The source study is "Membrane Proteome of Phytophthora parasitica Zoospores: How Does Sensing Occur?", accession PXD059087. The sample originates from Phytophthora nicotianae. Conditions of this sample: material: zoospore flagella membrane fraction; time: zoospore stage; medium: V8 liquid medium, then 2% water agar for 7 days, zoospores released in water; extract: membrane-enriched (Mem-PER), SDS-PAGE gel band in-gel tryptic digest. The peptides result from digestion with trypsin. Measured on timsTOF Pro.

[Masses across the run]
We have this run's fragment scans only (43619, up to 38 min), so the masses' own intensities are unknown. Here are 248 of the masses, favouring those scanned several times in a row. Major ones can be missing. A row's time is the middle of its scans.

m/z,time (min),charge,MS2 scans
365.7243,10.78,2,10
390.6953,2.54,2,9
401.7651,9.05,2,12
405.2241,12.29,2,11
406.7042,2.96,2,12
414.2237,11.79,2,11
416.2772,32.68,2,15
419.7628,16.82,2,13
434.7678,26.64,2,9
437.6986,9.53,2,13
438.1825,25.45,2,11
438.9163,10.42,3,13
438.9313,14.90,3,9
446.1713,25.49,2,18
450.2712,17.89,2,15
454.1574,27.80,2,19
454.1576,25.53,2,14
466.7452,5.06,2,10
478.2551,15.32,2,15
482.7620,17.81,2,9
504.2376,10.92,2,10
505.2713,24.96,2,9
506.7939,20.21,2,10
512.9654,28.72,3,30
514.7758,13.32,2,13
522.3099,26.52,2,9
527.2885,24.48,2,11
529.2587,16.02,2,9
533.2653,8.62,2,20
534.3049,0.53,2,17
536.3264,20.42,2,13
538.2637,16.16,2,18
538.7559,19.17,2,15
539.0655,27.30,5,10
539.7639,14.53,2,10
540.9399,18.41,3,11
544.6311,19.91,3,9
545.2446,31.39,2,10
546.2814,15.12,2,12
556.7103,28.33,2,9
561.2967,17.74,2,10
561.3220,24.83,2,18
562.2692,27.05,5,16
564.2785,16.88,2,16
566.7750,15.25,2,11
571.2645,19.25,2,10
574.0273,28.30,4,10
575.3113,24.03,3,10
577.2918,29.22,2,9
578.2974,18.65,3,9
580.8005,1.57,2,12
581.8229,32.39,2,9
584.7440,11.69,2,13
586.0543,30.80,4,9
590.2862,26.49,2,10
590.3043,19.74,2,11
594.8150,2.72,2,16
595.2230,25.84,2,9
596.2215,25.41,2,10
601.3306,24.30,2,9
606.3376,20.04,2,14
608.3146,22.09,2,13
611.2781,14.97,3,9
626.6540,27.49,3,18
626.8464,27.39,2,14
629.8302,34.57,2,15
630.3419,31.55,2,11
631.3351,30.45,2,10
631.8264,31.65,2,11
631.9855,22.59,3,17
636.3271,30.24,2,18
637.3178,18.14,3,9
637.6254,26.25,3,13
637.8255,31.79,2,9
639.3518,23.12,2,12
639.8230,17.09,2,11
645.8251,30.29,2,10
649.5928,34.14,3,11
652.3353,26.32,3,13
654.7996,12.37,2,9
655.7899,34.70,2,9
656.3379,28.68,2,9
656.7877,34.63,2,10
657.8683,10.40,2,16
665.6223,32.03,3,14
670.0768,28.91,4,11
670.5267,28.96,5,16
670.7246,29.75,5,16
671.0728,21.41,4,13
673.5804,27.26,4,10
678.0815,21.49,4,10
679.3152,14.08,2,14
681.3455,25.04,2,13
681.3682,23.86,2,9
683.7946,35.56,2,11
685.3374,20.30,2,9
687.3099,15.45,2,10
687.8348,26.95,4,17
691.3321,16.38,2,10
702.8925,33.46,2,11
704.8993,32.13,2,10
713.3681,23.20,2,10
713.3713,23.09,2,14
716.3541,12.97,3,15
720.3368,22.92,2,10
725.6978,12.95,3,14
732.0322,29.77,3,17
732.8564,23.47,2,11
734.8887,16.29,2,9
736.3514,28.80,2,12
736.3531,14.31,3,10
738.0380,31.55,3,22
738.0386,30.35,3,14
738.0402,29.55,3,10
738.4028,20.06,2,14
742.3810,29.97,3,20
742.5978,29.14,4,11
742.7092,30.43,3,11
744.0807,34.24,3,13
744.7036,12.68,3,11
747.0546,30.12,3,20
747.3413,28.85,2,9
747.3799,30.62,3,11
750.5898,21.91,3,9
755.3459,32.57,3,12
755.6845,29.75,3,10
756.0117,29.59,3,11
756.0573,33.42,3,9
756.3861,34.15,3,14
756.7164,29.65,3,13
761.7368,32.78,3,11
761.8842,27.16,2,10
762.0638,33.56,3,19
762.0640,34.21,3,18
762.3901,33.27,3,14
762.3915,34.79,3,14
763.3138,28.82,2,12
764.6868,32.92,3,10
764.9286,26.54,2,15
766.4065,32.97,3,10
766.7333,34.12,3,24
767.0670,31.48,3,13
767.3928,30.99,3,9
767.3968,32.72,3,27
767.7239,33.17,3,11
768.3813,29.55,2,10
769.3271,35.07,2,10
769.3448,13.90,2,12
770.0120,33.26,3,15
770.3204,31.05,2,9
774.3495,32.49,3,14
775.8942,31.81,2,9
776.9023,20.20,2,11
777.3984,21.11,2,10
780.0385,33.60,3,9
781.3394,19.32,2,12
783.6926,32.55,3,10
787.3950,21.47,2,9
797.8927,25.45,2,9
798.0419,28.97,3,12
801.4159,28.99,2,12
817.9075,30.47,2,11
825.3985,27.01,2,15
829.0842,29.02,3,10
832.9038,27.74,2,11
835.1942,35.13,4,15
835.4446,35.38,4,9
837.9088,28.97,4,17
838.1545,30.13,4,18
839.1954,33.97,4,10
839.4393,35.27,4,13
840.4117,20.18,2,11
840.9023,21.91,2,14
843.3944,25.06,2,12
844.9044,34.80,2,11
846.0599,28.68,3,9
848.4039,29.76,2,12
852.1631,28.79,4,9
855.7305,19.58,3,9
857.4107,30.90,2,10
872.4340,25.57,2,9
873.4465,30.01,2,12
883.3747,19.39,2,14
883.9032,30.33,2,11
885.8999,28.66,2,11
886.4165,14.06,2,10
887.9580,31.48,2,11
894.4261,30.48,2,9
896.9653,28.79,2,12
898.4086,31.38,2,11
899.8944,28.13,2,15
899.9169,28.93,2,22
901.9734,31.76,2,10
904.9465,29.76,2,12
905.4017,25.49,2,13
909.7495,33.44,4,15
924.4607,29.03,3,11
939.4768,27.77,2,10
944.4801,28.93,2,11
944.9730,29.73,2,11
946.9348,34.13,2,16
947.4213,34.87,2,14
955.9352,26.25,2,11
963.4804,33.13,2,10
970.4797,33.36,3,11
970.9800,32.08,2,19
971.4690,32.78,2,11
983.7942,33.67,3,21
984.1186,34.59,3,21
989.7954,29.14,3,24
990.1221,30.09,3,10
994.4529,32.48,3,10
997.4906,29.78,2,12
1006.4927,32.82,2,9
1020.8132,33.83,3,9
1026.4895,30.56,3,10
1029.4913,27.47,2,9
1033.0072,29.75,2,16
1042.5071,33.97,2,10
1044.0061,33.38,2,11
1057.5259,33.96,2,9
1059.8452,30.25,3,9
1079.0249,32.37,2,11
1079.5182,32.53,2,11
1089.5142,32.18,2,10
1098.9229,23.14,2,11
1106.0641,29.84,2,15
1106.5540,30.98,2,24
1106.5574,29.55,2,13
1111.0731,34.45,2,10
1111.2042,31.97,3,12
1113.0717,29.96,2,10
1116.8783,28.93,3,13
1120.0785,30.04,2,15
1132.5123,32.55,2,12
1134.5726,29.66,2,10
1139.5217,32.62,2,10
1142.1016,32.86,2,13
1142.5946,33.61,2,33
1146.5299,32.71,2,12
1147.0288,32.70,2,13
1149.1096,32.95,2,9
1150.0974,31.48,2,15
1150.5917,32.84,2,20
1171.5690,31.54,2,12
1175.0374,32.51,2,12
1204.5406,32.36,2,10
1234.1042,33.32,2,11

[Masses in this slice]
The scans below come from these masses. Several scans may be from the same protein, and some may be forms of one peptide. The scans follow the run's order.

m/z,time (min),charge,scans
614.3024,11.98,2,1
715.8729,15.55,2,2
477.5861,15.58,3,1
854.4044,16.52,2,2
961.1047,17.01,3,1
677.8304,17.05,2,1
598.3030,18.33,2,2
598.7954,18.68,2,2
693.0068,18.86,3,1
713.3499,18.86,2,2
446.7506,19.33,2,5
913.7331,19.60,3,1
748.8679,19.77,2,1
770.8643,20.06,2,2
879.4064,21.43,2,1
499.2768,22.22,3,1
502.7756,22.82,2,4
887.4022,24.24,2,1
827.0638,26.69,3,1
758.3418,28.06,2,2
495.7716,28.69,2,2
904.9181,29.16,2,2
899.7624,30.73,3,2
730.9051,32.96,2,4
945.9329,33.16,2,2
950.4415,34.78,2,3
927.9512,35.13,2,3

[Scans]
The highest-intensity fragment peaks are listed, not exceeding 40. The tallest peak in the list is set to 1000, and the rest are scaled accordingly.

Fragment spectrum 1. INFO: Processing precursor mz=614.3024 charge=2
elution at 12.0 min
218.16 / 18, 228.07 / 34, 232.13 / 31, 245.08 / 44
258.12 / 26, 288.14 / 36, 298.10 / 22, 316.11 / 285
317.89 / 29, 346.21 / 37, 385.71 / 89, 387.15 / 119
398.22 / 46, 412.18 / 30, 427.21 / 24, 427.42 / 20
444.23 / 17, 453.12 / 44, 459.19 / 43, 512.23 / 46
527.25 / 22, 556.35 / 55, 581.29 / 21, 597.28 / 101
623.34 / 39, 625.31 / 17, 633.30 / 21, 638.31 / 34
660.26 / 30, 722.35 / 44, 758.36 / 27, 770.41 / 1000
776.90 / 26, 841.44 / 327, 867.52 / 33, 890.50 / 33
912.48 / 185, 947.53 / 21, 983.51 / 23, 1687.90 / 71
Call: (ac)-SDAAAPAQETPK
Reliability: 90%
Close rivals: none in contention
Source protein: S-phase kinase-associated protein 1A (L914_09762, W2IX16)
Annotated peaks: 770.41 = y7; 385.71 = y7²⁺; 841.44 = y8; 912.48 = y9; 983.51 = y10; 245.08 = b2; 316.11 = b3; 387.15 = b4; 298.10 = b3-H2O; 527.25 = int. PAQET

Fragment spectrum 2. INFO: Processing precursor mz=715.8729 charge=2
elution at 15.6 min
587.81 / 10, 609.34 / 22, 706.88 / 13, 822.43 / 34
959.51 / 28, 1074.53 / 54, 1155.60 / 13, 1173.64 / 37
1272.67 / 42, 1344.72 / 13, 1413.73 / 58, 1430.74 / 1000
Call: SAVVDHNVALSYR
Reliability: 90%
Close rivals: none in contention
Source protein: Voltage-dependent anion-selective channel protein (L917_15338, W2KK28)
Annotated peaks: 609.34 = y5; 959.51 = y8; 1074.53 = y9; 1272.67 = y11; 1155.60 = y10-H2O; 706.88 = p-H2O²⁺; 1430.74 = p

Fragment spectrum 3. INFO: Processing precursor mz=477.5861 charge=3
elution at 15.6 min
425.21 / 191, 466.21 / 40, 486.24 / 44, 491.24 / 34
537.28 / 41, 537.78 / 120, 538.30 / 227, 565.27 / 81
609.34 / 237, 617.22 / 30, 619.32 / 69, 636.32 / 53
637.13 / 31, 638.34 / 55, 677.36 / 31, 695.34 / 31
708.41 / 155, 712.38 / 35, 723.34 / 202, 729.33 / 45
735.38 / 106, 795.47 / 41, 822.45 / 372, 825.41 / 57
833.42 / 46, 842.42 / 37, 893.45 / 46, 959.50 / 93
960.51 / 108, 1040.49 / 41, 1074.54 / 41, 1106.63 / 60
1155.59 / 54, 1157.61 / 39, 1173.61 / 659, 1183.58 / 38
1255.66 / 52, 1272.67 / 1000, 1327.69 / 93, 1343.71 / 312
Same neutral mass as scan 2, at another charge and at about the same time. The peaks in common include that scan's y5, y8, y9 and y11.
Call: SAVVDHNVALSYR
Reliability: 99%
Close rivals: none in contention
Source protein: Voltage-dependent anion-selective channel protein (L917_15338, W2KK28)
Annotated peaks: 425.21 = y3; 538.30 = y4; 609.34 = y5; 708.41 = y6; 822.45 = y7; 959.50 = y8; 1074.54 = y9; 537.78 = y9²⁺; 1173.61 = y10; 1272.67 = y11; 1343.71 = y12; 723.34 = b7; 893.45 = b9; 1155.59 = y10-H2O; 1255.66 = y11-NH3; 695.34 = a7; 466.21 = int. VDHN; 960.51 = y8 iso1

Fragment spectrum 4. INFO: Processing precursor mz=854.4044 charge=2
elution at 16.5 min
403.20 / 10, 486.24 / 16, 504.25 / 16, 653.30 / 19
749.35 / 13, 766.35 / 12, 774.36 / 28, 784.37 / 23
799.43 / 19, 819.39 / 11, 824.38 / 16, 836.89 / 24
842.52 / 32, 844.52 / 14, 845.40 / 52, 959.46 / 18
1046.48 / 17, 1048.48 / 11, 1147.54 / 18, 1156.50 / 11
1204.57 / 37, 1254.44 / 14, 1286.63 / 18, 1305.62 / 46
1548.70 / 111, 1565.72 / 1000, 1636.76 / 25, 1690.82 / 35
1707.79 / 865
Call: AAPYTGTSC(cam)SSTLTYK
Reliability: 99%
Close rivals: none in contention
Source protein: Uncharacterized protein (AM587_10004340, A0A0W8CW84)
Annotated peaks: 799.43 = y7; 959.46 = y8; 1046.48 = y9; 1147.54 = y10; 1204.57 = y11; 1305.62 = y12; 653.30 = y12²⁺; 1565.72 = y14; 1636.76 = y15; 403.20 = b4; 504.25 = b5; 749.35 = b8; 1548.70 = y14-NH3; 774.36 = y14-H2O²⁺; 486.24 = b5-H2O; 845.40 = p-H2O²⁺; 1707.79 = p

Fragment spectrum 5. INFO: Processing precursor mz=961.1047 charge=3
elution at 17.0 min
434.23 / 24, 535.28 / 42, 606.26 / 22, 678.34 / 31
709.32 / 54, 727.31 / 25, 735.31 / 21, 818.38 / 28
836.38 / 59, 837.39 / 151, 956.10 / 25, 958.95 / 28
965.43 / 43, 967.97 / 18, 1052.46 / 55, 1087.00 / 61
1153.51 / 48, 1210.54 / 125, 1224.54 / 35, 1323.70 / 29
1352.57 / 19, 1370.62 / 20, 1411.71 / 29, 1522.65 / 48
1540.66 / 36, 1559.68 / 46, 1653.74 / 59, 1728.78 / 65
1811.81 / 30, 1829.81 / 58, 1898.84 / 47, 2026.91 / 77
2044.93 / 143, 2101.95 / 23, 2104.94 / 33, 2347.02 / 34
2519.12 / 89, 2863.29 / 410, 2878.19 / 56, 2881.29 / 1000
Call: KYTDGIC(cam)GSGETTTSLGTSQGAC(pam)TADTK
Reliability: 40%
Close rivals: none in contention
Source protein: Uncharacterized protein (AM587_10004340, A0A0W8CW84), if the peptide is right
Annotated peaks: 434.23 = y4; 535.28 = y5; 709.32 = y6; 837.39 = y8; 965.43 = y9; 1052.46 = y10; 1153.51 = y11; 1210.54 = y12; 678.34 = b6; 836.38 = b16²⁺; 1728.78 = b17; 1829.81 = b18; 958.95 = b19²⁺; 2044.93 = b20; 2101.95 = b21; 1087.00 = b22²⁺; 2347.02 = b23; 1224.54 = b24²⁺; 2519.12 = b25; 1352.57 = b13-H2O; 727.31 = b14-H2O²⁺; 1540.66 = b15-H2O; 1653.74 = b16-H2O; 1811.81 = b18-H2O; 1898.84 = b19-H2O; 2026.91 = b20-H2O; 2881.29 = p

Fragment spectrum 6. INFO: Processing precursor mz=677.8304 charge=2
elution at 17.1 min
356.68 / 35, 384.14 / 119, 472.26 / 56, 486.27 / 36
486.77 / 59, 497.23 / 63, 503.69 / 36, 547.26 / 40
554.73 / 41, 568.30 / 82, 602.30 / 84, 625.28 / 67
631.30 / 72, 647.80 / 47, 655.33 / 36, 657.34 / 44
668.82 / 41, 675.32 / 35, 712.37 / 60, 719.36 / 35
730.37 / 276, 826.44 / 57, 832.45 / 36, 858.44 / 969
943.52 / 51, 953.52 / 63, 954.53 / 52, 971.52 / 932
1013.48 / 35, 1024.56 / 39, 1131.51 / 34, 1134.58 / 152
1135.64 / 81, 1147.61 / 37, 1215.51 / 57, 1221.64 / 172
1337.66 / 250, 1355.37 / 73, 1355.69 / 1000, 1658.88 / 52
Call: KADGSATVQLYSD
Reliability: 90%
Close rivals: none in contention
Source protein: a variant or close relative of Uncharacterized protein (AM587_10004340, A0A0W8CW84)
Annotated peaks: 384.14 = y3; 497.23 = y4; 625.28 = y5; 631.30 = b7; 730.37 = b8; 858.44 = b9; 971.52 = b10; 1134.58 = b11; 712.37 = b8-H2O; 356.68 = b8-H2O²⁺; 953.52 = b10-H2O; 602.30 = b12-H2O²⁺; 943.52 = a10; 668.82 = p-H2O²⁺

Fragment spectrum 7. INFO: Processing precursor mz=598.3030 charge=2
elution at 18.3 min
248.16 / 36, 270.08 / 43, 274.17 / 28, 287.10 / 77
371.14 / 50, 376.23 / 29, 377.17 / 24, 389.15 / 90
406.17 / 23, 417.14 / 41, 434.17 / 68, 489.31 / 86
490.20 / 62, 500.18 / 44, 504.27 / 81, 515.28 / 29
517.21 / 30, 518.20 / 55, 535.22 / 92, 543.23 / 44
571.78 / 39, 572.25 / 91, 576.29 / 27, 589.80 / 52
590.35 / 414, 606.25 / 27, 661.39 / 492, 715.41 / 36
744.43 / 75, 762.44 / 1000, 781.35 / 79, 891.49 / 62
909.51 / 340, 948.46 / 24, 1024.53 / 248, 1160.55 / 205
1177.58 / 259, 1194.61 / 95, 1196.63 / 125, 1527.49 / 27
Call: GNDFTATLQTK
Reliability: 99%
Close rivals: none in contention
Source protein: Voltage-dependent anion-selective channel protein (L917_15338, W2KK28)
Annotated peaks: 248.16 = y2; 376.23 = y3; 489.31 = y4; 590.35 = y5; 661.39 = y6; 762.44 = y7; 909.51 = y8; 1024.53 = y9; 287.10 = b3; 434.17 = b4; 535.22 = b5; 606.25 = b6; 948.46 = b9; 744.43 = y7-H2O; 891.49 = y8-H2O; 270.08 = b3-NH3; 417.14 = b4-NH3; 517.21 = b5-H2O; 406.17 = a4; 589.80 = p-NH3²⁺

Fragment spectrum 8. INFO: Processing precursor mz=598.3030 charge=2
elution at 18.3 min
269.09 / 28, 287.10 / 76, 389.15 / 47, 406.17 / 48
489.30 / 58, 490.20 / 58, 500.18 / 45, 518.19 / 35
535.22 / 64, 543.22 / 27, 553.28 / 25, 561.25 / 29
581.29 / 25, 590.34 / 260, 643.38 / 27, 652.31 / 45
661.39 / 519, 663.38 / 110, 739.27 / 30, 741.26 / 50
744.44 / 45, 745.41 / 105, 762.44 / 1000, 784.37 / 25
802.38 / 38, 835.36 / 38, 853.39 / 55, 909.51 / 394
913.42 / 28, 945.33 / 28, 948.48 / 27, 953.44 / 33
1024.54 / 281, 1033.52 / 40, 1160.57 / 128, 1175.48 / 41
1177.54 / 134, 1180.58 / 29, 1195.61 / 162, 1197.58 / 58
The same precursor as scan 7 and at about the same time. Shared peaks include that scan's b3, b5, y4, y6, y7, y8 and y9.
Call: GNDFTATLQTK
Reliability: 99%
Close rivals: none in contention
Source protein: Voltage-dependent anion-selective channel protein (L917_15338, W2KK28)
Annotated peaks: 489.30 = y4; 661.39 = y6; 762.44 = y7; 909.51 = y8; 1024.54 = y9; 287.10 = b3; 535.22 = b5; 643.38 = y6-H2O; 745.41 = y7-NH3; 269.09 = b3-H2O; 518.19 = b5-NH3; 802.38 = b8-H2O; 1195.61 = p

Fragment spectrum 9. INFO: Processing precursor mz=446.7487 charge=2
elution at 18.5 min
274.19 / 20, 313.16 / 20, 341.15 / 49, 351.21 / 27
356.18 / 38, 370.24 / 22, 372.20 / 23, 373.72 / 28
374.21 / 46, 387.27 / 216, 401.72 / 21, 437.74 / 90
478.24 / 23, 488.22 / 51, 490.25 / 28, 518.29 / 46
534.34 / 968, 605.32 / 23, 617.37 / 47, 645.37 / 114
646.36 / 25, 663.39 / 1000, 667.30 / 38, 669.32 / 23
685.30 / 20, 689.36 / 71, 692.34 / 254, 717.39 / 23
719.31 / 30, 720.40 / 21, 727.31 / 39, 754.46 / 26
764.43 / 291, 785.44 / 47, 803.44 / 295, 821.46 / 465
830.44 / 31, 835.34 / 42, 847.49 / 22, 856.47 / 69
Call: AGTEFLVR
Reliability: 99%
Close rivals: none in contention
Source protein: BAR domain-containing protein (AM588_10008381, A0A0W8D7M7)
Annotated peaks: 274.19 = y2; 387.27 = y3; 534.34 = y4; 663.39 = y5; 764.43 = y6; 821.46 = y7; 370.24 = y3-NH3; 645.37 = y5-H2O; 646.36 = y5-NH3; 803.44 = y7-H2O; 341.15 = b4-H2O; 488.22 = b5-H2O; 437.74 = p-H2O²⁺

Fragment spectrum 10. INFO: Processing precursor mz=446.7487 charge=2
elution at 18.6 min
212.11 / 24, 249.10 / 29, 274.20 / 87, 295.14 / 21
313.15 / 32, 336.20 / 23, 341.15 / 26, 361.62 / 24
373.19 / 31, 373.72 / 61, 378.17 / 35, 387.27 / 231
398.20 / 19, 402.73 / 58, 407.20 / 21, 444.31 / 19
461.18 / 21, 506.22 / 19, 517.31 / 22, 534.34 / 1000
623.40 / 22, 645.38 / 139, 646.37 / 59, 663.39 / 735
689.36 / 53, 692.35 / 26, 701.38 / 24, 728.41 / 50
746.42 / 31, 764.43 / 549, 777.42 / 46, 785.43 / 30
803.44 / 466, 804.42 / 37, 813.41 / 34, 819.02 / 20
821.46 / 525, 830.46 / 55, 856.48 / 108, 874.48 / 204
The same precursor as scan 9 and at about the same time. Recurring here: that scan's y3, y4, y5, y6 and y7.
Call: AGTEFLVR
Reliability: 99%
Close rivals: none in contention
Source protein: BAR domain-containing protein (AM588_10008381, A0A0W8D7M7)
Annotated peaks: 387.27 = y3; 534.34 = y4; 663.39 = y5; 764.43 = y6; 821.46 = y7; 506.22 = b5; 517.31 = y4-NH3; 645.38 = y5-H2O; 746.42 = y6-H2O; 373.72 = y6-H2O²⁺; 803.44 = y7-H2O; 804.42 = y7-NH3; 341.15 = b4-H2O

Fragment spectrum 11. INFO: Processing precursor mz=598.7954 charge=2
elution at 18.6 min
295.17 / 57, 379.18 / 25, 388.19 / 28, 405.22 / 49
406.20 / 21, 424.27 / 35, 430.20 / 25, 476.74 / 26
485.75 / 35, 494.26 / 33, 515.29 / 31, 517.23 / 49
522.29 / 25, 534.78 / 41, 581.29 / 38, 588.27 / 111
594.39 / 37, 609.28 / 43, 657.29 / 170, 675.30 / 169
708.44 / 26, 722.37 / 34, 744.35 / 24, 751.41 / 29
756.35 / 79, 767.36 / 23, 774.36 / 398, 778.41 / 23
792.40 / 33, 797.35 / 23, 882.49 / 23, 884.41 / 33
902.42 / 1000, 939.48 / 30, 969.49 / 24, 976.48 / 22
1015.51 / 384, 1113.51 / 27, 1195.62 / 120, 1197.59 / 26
Call: KADDSASVQLY
Reliability: 99%
Close rivals: none in contention
Source protein: Uncharacterized protein (AM587_10004340, A0A0W8CW84)
Annotated peaks: 295.17 = y2; 522.29 = y4; 430.20 = b4; 517.23 = b5; 588.27 = b6; 675.30 = b7; 774.36 = b8; 902.42 = b9; 1015.51 = b10; 406.20 = y3-NH3; 657.29 = b7-H2O; 756.35 = b8-H2O; 884.41 = b9-H2O

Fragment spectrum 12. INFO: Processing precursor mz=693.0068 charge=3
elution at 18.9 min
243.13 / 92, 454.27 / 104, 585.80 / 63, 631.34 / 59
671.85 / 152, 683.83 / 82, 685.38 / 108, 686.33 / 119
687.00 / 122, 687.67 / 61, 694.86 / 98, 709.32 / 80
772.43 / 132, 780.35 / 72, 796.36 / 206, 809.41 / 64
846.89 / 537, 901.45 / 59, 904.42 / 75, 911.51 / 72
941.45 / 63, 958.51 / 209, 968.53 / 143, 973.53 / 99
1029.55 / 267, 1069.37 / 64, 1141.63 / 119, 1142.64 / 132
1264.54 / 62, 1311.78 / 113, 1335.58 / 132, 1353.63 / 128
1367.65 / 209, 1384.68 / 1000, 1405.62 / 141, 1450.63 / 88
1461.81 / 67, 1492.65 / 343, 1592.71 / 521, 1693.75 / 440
Call: GTLLTVSAADGSSHAC(cam)VSDTK
Reliability: 85%
Close rivals: none in contention
Source protein: Uncharacterized protein (AM587_10004340, A0A0W8CW84)
Annotated peaks: 709.32 = y6; 780.35 = y7; 1405.62 = y14; 1492.65 = y15; 796.36 = y16²⁺; 846.89 = y17²⁺; 687.00 = p-H2O³⁺

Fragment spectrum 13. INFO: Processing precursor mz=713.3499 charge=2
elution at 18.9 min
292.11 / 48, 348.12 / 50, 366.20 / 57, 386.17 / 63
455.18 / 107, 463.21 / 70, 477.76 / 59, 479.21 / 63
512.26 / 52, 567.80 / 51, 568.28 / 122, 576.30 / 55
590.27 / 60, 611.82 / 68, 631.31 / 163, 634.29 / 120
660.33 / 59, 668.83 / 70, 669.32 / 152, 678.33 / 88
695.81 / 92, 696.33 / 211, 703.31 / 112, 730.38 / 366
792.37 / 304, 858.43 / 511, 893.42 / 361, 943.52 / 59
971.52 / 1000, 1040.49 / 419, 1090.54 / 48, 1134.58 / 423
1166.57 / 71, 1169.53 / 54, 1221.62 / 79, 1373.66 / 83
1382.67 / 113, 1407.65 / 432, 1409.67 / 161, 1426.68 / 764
Relative to scan 6, this peptide measures about 71.04 Da heavier. The peaks in common include that scan's b7, b8, b9, b10 and b11. Moved by the same mass: that scan's y3 to 455.18 (y4 here), y5 to 696.33 (y6 here).
Call: KADGSATVQLYSDA
Reliability: 99%
Close rivals: none in contention
Source protein: a variant or close relative of Uncharacterized protein (AM587_10004340, A0A0W8CW84)
Annotated peaks: 292.11 = y3; 455.18 = y4; 696.33 = y6; 631.31 = b7; 730.38 = b8; 858.43 = b9; 971.52 = b10; 1134.58 = b11; 567.80 = b11²⁺; 1221.62 = b12; 668.83 = b13²⁺; 512.26 = b6-H2O; 477.76 = b10-NH3²⁺; 943.52 = a10; 479.21 = int. LYSD

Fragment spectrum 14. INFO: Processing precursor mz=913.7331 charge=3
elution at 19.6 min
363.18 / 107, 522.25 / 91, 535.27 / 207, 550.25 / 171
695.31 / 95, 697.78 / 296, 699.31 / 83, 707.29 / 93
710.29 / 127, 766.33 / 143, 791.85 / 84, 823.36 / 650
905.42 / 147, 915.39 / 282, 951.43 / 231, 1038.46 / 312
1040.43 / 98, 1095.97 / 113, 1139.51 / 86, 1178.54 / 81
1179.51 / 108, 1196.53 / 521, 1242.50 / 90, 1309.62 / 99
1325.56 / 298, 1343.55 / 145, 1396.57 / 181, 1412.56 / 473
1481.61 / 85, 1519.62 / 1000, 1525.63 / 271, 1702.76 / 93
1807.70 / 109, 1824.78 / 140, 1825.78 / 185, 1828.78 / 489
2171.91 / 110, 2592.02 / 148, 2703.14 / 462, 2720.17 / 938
Call: YTDGIC(cam)GSGETTTSLGTSQGAC(cam)TADTK
Reliability: 99%
Close rivals: none in contention
Source protein: Uncharacterized protein (AM587_10004340, A0A0W8CW84)
Annotated peaks: 363.18 = y3; 535.27 = y5; 695.31 = y6; 823.36 = y8; 951.43 = y9; 1038.46 = y10; 1139.51 = y11; 1196.53 = y12; 1309.62 = y13; 550.25 = b5; 710.29 = b6; 1242.50 = b12; 1343.55 = b13; 1179.51 = y12-NH3; 2171.91 = y22-H2O; 1325.56 = b13-H2O; 1412.56 = b14-H2O; 1525.63 = b15-H2O

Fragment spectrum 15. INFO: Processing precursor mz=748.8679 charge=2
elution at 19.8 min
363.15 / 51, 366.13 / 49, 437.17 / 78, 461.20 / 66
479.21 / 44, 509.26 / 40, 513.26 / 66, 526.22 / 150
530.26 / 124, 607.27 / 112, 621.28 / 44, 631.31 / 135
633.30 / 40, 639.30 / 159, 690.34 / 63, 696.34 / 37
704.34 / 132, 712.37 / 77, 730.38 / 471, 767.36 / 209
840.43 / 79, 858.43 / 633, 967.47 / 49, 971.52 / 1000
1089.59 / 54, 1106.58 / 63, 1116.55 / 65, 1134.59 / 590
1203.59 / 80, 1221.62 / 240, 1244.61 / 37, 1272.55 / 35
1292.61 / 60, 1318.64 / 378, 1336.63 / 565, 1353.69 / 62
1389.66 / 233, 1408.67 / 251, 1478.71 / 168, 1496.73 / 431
Relative to scan 13, this peptide measures about 71.04 Da heavier. The peaks in common include scan 13's b7, b8, b9, b10, b11 and b12. Moved by the same mass, divided by the ion's charge: that scan's b13²⁺ to 704.34 (b14²⁺ here), y3 to 363.15 (y4 here), y4 to 526.22 (y5 here), y6 to 767.36 (y7 here).
Call: KADGSATVQLYSDAA
Reliability: 99%
Close rivals: none in contention
Source protein: a variant or close relative of Uncharacterized protein (AM587_10004340, A0A0W8CW84)
Annotated peaks: 363.15 = y4; 526.22 = y5; 639.30 = y6; 767.36 = y7; 967.47 = y9; 530.26 = b6; 631.31 = b7; 730.38 = b8; 858.43 = b9; 971.52 = b10; 1134.59 = b11; 1221.62 = b12; 1336.63 = b13; 704.34 = b14²⁺; 621.28 = y6-H2O; 712.37 = b8-H2O; 840.43 = b9-H2O; 1203.59 = b12-H2O; 1318.64 = b13-H2O; 1389.66 = b14-H2O; 1106.58 = a11; 1496.73 = p; 366.13 = int. YSD; 437.17 = int. YSDA; 479.21 = int. LYSD

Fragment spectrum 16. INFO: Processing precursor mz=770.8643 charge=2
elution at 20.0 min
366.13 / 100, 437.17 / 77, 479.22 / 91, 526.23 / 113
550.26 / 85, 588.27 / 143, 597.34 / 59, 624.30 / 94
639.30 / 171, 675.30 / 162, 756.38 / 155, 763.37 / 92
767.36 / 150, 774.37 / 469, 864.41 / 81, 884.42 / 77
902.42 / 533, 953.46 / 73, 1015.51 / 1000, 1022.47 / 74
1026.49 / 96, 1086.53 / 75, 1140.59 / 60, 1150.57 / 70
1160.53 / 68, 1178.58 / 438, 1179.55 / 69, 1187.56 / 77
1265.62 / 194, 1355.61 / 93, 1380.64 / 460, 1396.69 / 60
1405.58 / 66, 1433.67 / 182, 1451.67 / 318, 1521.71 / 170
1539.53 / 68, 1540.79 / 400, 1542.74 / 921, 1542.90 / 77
Compared with scan 11, the neutral mass is about 344.14 Da heavier. The peaks in common include scan 11's b6, b7, b8, b9 and b10. Moved by the same mass: that scan's y2 to 639.30 (y6 here).
Call: KADDSASVQLYSDAA
Reliability: 99%
Close rivals: none in contention
Source protein: Uncharacterized protein (AM587_10004340, A0A0W8CW84)
Annotated peaks: 639.30 = y6; 767.36 = y7; 953.46 = y9; 588.27 = b6; 675.30 = b7; 774.37 = b8; 902.42 = b9; 1015.51 = b10; 1178.58 = b11; 1265.62 = b12; 1380.64 = b13; 1451.67 = b14; 884.42 = b9-H2O; 624.30 = b12-H2O²⁺; 1433.67 = b14-H2O; 1150.57 = a11; 366.13 = int. YSD; 479.22 = int. LYSD

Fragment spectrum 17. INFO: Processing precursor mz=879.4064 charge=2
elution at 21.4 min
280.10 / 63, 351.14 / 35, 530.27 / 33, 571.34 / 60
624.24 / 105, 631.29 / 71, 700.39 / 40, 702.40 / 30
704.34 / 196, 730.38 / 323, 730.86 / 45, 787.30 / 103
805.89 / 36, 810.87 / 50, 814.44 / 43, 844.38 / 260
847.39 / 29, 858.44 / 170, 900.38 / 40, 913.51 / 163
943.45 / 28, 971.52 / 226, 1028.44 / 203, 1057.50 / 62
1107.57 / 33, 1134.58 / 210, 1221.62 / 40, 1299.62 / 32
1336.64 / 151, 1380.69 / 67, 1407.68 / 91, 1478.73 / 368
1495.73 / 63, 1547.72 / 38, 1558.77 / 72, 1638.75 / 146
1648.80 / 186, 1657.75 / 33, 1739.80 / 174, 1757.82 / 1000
Relative to scan 15, this peptide measures about 261.08 Da heavier. Recurring here: that scan's b7, b8, b9, b10, b11, b12, b13 and b14²⁺. Moved by the same mass: that scan's y4 to 624.24 (y6 here), y5 to 787.30 (y7 here), y6 to 900.38 (y8 here), y7 to 1028.44 (y9 here).
Call: KADGSATVQLYSDAAC(cam)T
Reliability: 99%
Close rivals: none in contention
Source protein: a variant or close relative of Uncharacterized protein (AM587_10004340, A0A0W8CW84)
Annotated peaks: 280.10 = y2; 351.14 = y3; 624.24 = y6; 787.30 = y7; 900.38 = y8; 1028.44 = y9; 631.29 = b7; 730.38 = b8; 858.44 = b9; 971.52 = b10; 1134.58 = b11; 1221.62 = b12; 1336.64 = b13; 1407.68 = b14; 704.34 = b14²⁺; 1478.73 = b15; 1638.75 = b16; 730.86 = b15-H2O²⁺; 810.87 = b16-H2O²⁺

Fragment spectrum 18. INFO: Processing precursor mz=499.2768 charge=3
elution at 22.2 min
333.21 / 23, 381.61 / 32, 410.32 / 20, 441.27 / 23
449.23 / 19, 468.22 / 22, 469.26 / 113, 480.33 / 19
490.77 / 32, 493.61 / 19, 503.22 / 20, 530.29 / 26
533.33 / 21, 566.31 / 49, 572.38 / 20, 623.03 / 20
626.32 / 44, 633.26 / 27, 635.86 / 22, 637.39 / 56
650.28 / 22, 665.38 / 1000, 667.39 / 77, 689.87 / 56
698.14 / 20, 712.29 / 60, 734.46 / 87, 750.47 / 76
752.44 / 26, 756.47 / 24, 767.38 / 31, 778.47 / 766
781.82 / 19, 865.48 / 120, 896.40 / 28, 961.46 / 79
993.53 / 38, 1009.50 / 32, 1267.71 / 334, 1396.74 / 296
Call: VESDGHVSLALIQK
Reliability: 90%
Close rivals: none in contention
Source protein: Voltage-dependent anion-selective channel protein (L917_15338, W2KK28)
Annotated peaks: 572.38 = y5; 533.33 = y10²⁺; 1267.71 = y12; 1396.74 = y13; 689.87 = y13-H2O²⁺

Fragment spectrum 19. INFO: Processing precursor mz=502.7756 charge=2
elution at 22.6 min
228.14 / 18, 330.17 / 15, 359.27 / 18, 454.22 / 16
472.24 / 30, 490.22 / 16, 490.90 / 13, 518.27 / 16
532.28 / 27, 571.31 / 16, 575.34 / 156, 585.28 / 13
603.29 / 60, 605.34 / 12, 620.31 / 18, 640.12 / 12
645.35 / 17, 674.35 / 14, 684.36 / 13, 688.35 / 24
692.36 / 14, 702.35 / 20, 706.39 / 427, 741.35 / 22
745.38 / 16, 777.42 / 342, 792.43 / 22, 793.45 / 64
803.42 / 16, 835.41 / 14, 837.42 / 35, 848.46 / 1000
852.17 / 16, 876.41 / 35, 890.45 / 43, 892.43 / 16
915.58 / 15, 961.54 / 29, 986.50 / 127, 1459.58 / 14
Call: GVAAMSELVK
Reliability: 99%
Close rivals: none in contention
Source protein: S-phase kinase-associated protein 1A (L914_09762, W2IX16)
Annotated peaks: 359.27 = y3; 575.34 = y5; 706.39 = y6; 777.42 = y7; 848.46 = y8; 228.14 = b3; 741.35 = b8-H2O; 330.17 = int. SEL

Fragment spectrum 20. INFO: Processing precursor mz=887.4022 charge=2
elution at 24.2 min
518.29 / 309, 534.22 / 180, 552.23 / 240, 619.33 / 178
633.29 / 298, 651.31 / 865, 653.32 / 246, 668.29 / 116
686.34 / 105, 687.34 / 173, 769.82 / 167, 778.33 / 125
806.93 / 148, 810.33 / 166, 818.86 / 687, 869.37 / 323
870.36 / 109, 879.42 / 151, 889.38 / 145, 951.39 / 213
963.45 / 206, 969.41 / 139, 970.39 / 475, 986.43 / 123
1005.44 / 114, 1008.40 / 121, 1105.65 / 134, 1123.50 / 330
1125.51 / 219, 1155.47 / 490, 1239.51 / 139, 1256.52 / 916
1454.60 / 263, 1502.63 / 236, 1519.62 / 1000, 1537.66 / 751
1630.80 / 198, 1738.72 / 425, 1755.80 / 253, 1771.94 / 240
Call: TYTDAVC(cam)GTGETPTTVT
Reliability: 90%
Close rivals: none in contention
Source protein: Uncharacterized protein (AM587_10004340, A0A0W8CW84)
Annotated peaks: 518.29 = y5; 619.33 = y6; 963.45 = y10; 1123.50 = y11; 552.23 = b5; 651.31 = b6; 969.41 = b9; 1155.47 = b11; 1256.52 = b12; 1454.60 = b14; 534.22 = b5-H2O; 633.29 = b6-H2O; 951.39 = b9-H2O; 1008.40 = b10-H2O; 1537.66 = b15-H2O

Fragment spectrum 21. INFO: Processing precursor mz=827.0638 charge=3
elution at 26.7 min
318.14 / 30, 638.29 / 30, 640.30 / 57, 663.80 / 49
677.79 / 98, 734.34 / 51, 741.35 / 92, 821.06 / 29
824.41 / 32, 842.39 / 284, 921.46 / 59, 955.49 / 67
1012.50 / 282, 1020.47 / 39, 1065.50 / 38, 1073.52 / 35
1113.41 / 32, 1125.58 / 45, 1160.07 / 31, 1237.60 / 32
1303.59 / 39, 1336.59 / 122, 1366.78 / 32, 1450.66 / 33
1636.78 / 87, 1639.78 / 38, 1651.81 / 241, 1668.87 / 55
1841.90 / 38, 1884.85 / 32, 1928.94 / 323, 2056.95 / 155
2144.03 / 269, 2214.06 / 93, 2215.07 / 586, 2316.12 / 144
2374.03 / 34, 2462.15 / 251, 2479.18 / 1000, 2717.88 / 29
Call: YTASQSC(pam)ADDKLLGITTYSADGK
Reliability: 70%
Close rivals: none in contention
Source protein: Uncharacterized protein (AM587_10004340, A0A0W8CW84), if the peptide is right
Annotated peaks: 640.30 = y6; 741.35 = y7; 842.39 = y8; 955.49 = y9; 1012.50 = y10; 1125.58 = y11; 1366.78 = y13; 1841.90 = y17; 921.46 = y17²⁺; 1928.94 = y18; 2056.95 = y19; 2144.03 = y20; 2215.07 = y21; 2316.12 = y22; 638.29 = b6; 1113.41 = b10; 677.79 = b12²⁺; 734.34 = b13²⁺; 1020.47 = y19-NH3²⁺; 318.14 = b3-H2O; 1336.59 = b12-H2O; 1450.66 = b13-NH3; 821.06 = p-H2O³⁺; 2479.18 = p

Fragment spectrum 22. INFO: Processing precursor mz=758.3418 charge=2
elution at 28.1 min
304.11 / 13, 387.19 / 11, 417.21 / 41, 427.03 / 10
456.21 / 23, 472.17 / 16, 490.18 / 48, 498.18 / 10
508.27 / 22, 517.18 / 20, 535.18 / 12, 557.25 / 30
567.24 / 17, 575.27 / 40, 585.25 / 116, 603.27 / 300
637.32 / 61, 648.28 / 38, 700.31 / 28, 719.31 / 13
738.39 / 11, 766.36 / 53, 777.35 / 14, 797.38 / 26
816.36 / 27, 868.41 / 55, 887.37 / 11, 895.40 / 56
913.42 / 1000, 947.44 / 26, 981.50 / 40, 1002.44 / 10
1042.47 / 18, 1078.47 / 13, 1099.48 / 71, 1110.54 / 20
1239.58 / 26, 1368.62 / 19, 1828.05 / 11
Call: SSEIGEPPALEEEE
Reliability: 99%
Close rivals: none in contention
Source protein: BAR domain-containing protein (AM588_10008381, A0A0W8D7M7)
Annotated peaks: 535.18 = y4; 648.28 = y5; 719.31 = y6; 816.36 = y7; 913.42 = y8; 1042.47 = y9; 1099.48 = y10; 304.11 = b3; 603.27 = b6; 700.31 = b7; 797.38 = b8; 868.41 = b9; 981.50 = b10; 1110.54 = b11; 1239.58 = b12; 1368.62 = b13; 517.18 = y4-H2O; 895.40 = y8-H2O; 456.21 = b5-H2O; 585.25 = b6-H2O; 575.27 = a6; 387.19 = int. SEIG; 637.32 = int. PPALEE

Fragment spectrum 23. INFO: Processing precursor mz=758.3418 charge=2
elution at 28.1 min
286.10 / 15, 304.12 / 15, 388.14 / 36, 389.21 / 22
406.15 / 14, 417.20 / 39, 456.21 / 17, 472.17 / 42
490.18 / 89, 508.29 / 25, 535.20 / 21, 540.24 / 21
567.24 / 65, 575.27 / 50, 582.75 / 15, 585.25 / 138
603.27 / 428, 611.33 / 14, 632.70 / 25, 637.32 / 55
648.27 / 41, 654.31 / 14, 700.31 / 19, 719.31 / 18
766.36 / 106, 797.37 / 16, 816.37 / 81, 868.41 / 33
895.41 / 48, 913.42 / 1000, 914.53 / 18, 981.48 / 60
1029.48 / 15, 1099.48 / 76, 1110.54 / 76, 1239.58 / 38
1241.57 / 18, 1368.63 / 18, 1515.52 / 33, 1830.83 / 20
The same precursor as scan 22 and at about the same time. Shared peaks include that scan's b11, b12, b13, y5, y6, y7, y8 and y10.
Call: SSEIGEPPALEEEE
Reliability: 99%
Close rivals: none in contention
Source protein: BAR domain-containing protein (AM588_10008381, A0A0W8D7M7)
Annotated peaks: 406.15 = y3; 648.27 = y5; 719.31 = y6; 816.37 = y7; 913.42 = y8; 1099.48 = y10; 304.12 = b3; 417.20 = b4; 603.27 = b6; 700.31 = b7; 797.37 = b8; 868.41 = b9; 981.48 = b10; 1110.54 = b11; 1239.58 = b12; 1368.63 = b13; 388.14 = y3-H2O; 895.41 = y8-H2O; 286.10 = b3-H2O; 456.21 = b5-H2O; 585.25 = b6-H2O; 575.27 = a6; 637.32 = int. PPALEE

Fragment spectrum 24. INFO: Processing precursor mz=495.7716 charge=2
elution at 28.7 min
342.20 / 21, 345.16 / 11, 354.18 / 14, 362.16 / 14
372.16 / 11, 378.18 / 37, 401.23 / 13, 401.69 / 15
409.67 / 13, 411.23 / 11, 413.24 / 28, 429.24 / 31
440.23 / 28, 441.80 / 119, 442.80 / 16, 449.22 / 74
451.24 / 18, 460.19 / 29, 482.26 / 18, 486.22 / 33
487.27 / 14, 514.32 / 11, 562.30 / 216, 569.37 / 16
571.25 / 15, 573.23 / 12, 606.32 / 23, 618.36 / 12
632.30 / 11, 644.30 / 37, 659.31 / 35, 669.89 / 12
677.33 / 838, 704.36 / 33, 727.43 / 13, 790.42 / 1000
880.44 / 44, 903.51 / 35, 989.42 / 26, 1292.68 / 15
Call: SLLDLAC(cam)AK
Reliability: 99%
Close rivals: none in contention
Source protein: S-phase kinase-associated protein 1A (L914_09762, W2IX16)
Annotated peaks: 378.18 = y3; 449.22 = y4; 562.30 = y5; 677.33 = y6; 790.42 = y7; 903.51 = y8; 429.24 = b4; 659.31 = y6-H2O; 411.23 = b4-H2O; 342.20 = int. LLD; 345.16 = int. LAC(cam); 413.24 = int. LDLA; 460.19 = int. DLAC(cam)

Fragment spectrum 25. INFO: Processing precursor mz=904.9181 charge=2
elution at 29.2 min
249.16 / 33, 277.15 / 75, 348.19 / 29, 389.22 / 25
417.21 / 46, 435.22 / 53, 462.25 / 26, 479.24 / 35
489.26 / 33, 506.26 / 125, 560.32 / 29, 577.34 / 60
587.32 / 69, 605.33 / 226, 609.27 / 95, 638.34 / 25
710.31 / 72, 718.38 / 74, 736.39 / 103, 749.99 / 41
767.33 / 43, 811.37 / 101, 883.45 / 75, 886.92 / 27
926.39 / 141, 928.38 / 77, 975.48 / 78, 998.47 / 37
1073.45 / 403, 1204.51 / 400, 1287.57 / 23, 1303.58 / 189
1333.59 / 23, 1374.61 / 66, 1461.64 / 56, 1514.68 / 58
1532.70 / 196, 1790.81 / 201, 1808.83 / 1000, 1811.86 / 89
Call: YLASAVMFDTTTNSC(cam)K
Reliability: 99%
Close rivals: none in contention
Source protein: Uncharacterized protein (AM587_10004340, A0A0W8CW84)
Annotated peaks: 609.27 = y5; 710.31 = y6; 811.37 = y7; 926.39 = y8; 1073.45 = y9; 1204.51 = y10; 1303.58 = y11; 1374.61 = y12; 1461.64 = y13; 1532.70 = y14; 277.15 = b2; 348.19 = b3; 435.22 = b4; 506.26 = b5; 605.33 = b6; 883.45 = b8; 998.47 = b9; 1514.68 = y14-H2O; 417.21 = b4-H2O; 587.32 = b6-H2O; 249.16 = a2; 577.34 = a6; 1808.83 = p

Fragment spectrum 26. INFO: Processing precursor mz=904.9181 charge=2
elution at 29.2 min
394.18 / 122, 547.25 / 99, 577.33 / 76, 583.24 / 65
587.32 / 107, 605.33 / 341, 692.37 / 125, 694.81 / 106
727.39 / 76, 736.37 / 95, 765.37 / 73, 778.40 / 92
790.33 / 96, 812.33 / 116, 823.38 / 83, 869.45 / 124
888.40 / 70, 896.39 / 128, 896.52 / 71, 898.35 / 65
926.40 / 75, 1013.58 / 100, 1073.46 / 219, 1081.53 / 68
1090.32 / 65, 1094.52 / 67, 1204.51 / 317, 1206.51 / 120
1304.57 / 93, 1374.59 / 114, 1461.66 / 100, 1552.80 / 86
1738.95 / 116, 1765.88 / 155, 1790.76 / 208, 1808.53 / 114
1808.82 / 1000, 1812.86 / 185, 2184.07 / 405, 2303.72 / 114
Same precursor as scan 25 and at about the same time. The peaks in common include scan 25's b6, y8, y9 and y10.
Call: YLASAVMFDTTTNSC(cam)K
Reliability: 90%
Close rivals: none in contention
Source protein: Uncharacterized protein (AM587_10004340, A0A0W8CW84)
Annotated peaks: 394.18 = y3; 926.40 = y8; 1073.46 = y9; 1204.51 = y10; 823.38 = y15²⁺; 605.33 = b6; 736.37 = b7; 587.32 = b6-H2O; 1808.82 = p

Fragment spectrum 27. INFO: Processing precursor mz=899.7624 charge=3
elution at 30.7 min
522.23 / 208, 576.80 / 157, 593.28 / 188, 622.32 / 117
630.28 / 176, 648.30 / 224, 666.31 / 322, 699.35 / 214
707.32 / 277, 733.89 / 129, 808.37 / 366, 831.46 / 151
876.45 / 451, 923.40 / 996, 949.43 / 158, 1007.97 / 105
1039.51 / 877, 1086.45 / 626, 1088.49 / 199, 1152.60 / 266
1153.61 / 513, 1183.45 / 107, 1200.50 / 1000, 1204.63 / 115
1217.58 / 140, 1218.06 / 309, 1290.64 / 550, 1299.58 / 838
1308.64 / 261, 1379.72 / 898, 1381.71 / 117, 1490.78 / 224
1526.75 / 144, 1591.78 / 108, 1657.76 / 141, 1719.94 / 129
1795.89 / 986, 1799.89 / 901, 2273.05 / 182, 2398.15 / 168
Call: unknown

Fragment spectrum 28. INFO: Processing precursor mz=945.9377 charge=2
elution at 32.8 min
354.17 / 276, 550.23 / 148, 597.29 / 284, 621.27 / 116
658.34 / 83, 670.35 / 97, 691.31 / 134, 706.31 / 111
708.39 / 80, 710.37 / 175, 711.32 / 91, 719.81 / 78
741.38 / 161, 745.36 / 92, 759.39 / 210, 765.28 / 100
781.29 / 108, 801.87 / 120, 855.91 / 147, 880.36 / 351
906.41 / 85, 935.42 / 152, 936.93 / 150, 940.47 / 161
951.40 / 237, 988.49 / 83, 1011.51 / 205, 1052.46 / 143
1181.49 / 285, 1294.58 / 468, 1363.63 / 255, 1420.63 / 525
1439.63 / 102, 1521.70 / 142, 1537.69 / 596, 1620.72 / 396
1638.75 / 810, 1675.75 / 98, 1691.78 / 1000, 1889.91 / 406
Call: YNSGQAC(cam)VATELSGVTAY
Reliability: 99%
Close rivals: none in contention
Source protein: Uncharacterized protein (AM587_10004340, A0A0W8CW84)
Annotated peaks: 354.17 = y3; 597.29 = y6; 710.37 = y7; 940.47 = y9; 1011.51 = y10; 550.23 = b5; 621.27 = b6; 781.29 = b7; 880.36 = b8; 951.40 = b9; 1052.46 = b10; 1181.49 = b11; 1294.58 = b12; 1537.69 = b15; 1638.75 = b16; 1420.63 = b14-H2O; 1620.72 = b16-H2O; 1691.78 = b17-H2O; 936.93 = p-H2O²⁺

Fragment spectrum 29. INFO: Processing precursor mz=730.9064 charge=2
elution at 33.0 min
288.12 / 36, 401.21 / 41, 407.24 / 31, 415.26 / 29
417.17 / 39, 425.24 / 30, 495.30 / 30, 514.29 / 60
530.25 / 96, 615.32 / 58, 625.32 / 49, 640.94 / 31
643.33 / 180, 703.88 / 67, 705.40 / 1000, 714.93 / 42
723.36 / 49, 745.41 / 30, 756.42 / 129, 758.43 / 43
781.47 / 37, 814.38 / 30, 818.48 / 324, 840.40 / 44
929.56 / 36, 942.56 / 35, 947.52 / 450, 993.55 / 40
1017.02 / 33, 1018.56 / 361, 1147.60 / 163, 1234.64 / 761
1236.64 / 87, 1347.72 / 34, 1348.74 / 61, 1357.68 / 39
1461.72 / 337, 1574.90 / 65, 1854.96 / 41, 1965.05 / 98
Call: LISEAELPNVFTK
Reliability: 99%
Close rivals: none in contention
Source protein: Voltage-dependent anion-selective channel protein (L917_15338, W2KK28)
Annotated peaks: 705.40 = y6; 818.48 = y7; 947.52 = y8; 1018.56 = y9; 1147.60 = y10; 1234.64 = y11; 1347.72 = y12; 514.29 = b5; 643.33 = b6; 756.42 = b7; 425.24 = b4-H2O; 625.32 = b6-H2O; 288.12 = int. SEA; 417.17 = int. SEAE

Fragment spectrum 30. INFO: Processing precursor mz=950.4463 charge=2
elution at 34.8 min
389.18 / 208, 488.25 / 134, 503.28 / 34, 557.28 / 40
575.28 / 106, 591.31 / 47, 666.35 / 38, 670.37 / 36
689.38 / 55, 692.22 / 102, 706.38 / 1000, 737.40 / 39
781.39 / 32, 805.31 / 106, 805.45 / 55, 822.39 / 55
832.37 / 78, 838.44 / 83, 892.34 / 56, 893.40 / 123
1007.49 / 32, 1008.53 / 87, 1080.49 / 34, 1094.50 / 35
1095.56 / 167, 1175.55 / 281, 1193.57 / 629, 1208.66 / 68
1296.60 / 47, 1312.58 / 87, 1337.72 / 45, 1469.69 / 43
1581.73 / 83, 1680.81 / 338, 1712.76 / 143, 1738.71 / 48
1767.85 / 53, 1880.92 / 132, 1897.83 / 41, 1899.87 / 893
Call: SC(cam)ADEELSGITAYLADGK
Reliability: 99%
Close rivals: none in contention
Source protein: Uncharacterized protein (AM587_10004340, A0A0W8CW84)
Annotated peaks: 503.28 = y5; 666.35 = y6; 737.40 = y7; 838.44 = y8; 1008.53 = y10; 1095.56 = y11; 1208.66 = y12; 1337.72 = y13; 692.22 = b6; 805.31 = b7; 892.34 = b8; 1581.73 = b15; 1899.87 = p

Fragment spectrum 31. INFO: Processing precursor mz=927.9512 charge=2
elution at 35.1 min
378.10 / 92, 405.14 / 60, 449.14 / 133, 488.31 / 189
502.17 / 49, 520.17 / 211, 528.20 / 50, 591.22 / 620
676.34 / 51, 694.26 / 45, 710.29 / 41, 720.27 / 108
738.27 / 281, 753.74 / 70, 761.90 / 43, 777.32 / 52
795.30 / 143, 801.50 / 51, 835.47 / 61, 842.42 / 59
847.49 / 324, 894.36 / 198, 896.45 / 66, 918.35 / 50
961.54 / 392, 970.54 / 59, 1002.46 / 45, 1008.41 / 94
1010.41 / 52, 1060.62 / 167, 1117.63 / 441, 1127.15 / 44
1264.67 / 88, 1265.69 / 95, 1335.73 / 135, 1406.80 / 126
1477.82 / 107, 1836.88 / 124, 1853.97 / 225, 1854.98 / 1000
Call: DDM(ox)AAAFGVNPYVIVEK
Reliability: 99%
Close rivals: none in contention
Source protein: Uncharacterized protein (AM587_10004340, A0A0W8CW84)
Annotated peaks: 488.31 = y4; 847.49 = y7; 961.54 = y8; 1060.62 = y9; 1117.63 = y10; 1335.73 = y12; 1477.82 = y14; 378.10 = b3; 449.14 = b4; 520.17 = b5; 591.22 = b6; 738.27 = b7; 795.30 = b8; 894.36 = b9; 1008.41 = b10; 502.17 = b5-H2O; 720.27 = b7-H2O; 405.14 = int. DM(ox)AA

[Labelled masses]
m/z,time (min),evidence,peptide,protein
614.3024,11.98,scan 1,(ac)-SDAAAPAQETPK,S-phase kinase-associated protein 1A (W2IX16)
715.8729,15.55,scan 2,SAVVDHNVALSYR,Voltage-dependent anion-selective channel protein (W2KK28)
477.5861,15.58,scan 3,SAVVDHNVALSYR,Voltage-dependent anion-selective channel protein (W2KK28)
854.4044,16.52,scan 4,AAPYTGTSC(cam)SSTLTYK,Uncharacterized protein (A0A0W8CW84)
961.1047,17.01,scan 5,KYTDGIC(cam)GSGETTTSLGTSQGAC(pam)TADTK (only a guess),"Uncharacterized protein (A0A0W8CW84), if the peptide is right"
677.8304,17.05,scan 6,KADGSATVQLYSD,a variant or close relative of Uncharacterized protein (A0A0W8CW84)
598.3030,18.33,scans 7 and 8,GNDFTATLQTK,Voltage-dependent anion-selective channel protein (W2KK28)
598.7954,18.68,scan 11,KADDSASVQLY,Uncharacterized protein (A0A0W8CW84)
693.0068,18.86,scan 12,GTLLTVSAADGSSHAC(cam)VSDTK,Uncharacterized protein (A0A0W8CW84)
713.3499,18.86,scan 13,KADGSATVQLYSDA,a variant or close relative of Uncharacterized protein (A0A0W8CW84)
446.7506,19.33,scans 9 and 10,AGTEFLVR,BAR domain-containing protein (A0A0W8D7M7)
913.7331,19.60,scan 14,YTDGIC(cam)GSGETTTSLGTSQGAC(cam)TADTK,Uncharacterized protein (A0A0W8CW84)
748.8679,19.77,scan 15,KADGSATVQLYSDAA,a variant or close relative of Uncharacterized protein (A0A0W8CW84)
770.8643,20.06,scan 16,KADDSASVQLYSDAA,Uncharacterized protein (A0A0W8CW84)
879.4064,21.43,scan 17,KADGSATVQLYSDAAC(cam)T,a variant or close relative of Uncharacterized protein (A0A0W8CW84)
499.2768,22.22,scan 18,VESDGHVSLALIQK,Voltage-dependent anion-selective channel protein (W2KK28)
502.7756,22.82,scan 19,GVAAMSELVK,S-phase kinase-associated protein 1A (W2IX16)
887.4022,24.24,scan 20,TYTDAVC(cam)GTGETPTTVT,Uncharacterized protein (A0A0W8CW84)
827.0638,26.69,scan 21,YTASQSC(pam)ADDKLLGITTYSADGK (uncertain),"Uncharacterized protein (A0A0W8CW84), if the peptide is right"
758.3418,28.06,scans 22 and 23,SSEIGEPPALEEEE,BAR domain-containing protein (A0A0W8D7M7)
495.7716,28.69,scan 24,SLLDLAC(cam)AK,S-phase kinase-associated protein 1A (W2IX16)
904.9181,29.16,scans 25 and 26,YLASAVMFDTTTNSC(cam)K,Uncharacterized protein (A0A0W8CW84)
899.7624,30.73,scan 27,unassigned,-
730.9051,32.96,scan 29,LISEAELPNVFTK,Voltage-dependent anion-selective channel protein (W2KK28)
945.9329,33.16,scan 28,YNSGQAC(cam)VATELSGVTAY,Uncharacterized protein (A0A0W8CW84)
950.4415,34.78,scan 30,SC(cam)ADEELSGITAYLADGK,Uncharacterized protein (A0A0W8CW84)
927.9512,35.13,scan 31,DDM(ox)AAAFGVNPYVIVEK,Uncharacterized protein (A0A0W8CW84)

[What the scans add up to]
- Scans 1, 19 and 24: 3 peptides of S-phase kinase-associated protein 1A (L914_09762, W2IX16). These scans cover residues 2-13, 36-45 and 130-138 of its 179 residues.
- Scans 2, 3, 7, 8, 18 and 29: 4 peptides of Voltage-dependent anion-selective channel protein (L917_15338, W2KK28). These scans cover residues 78-90, 161-184 and 237-250 of its 282 residues.
- Scans 4, 6, 11, 12, 13, 14, 15, 16, 17, 20, 25, 26, 28, 30 and 31: 14 peptides of Uncharacterized protein (AM587_10004340, A0A0W8CW84) or of its close relatives. Scans 5 and 21 may belong here too.
- Scans 9, 10, 22 and 23: 2 peptides of BAR domain-containing protein (AM588_10008381, A0A0W8D7M7). These scans cover residues 340-347 and 361-374 of its 374 residues.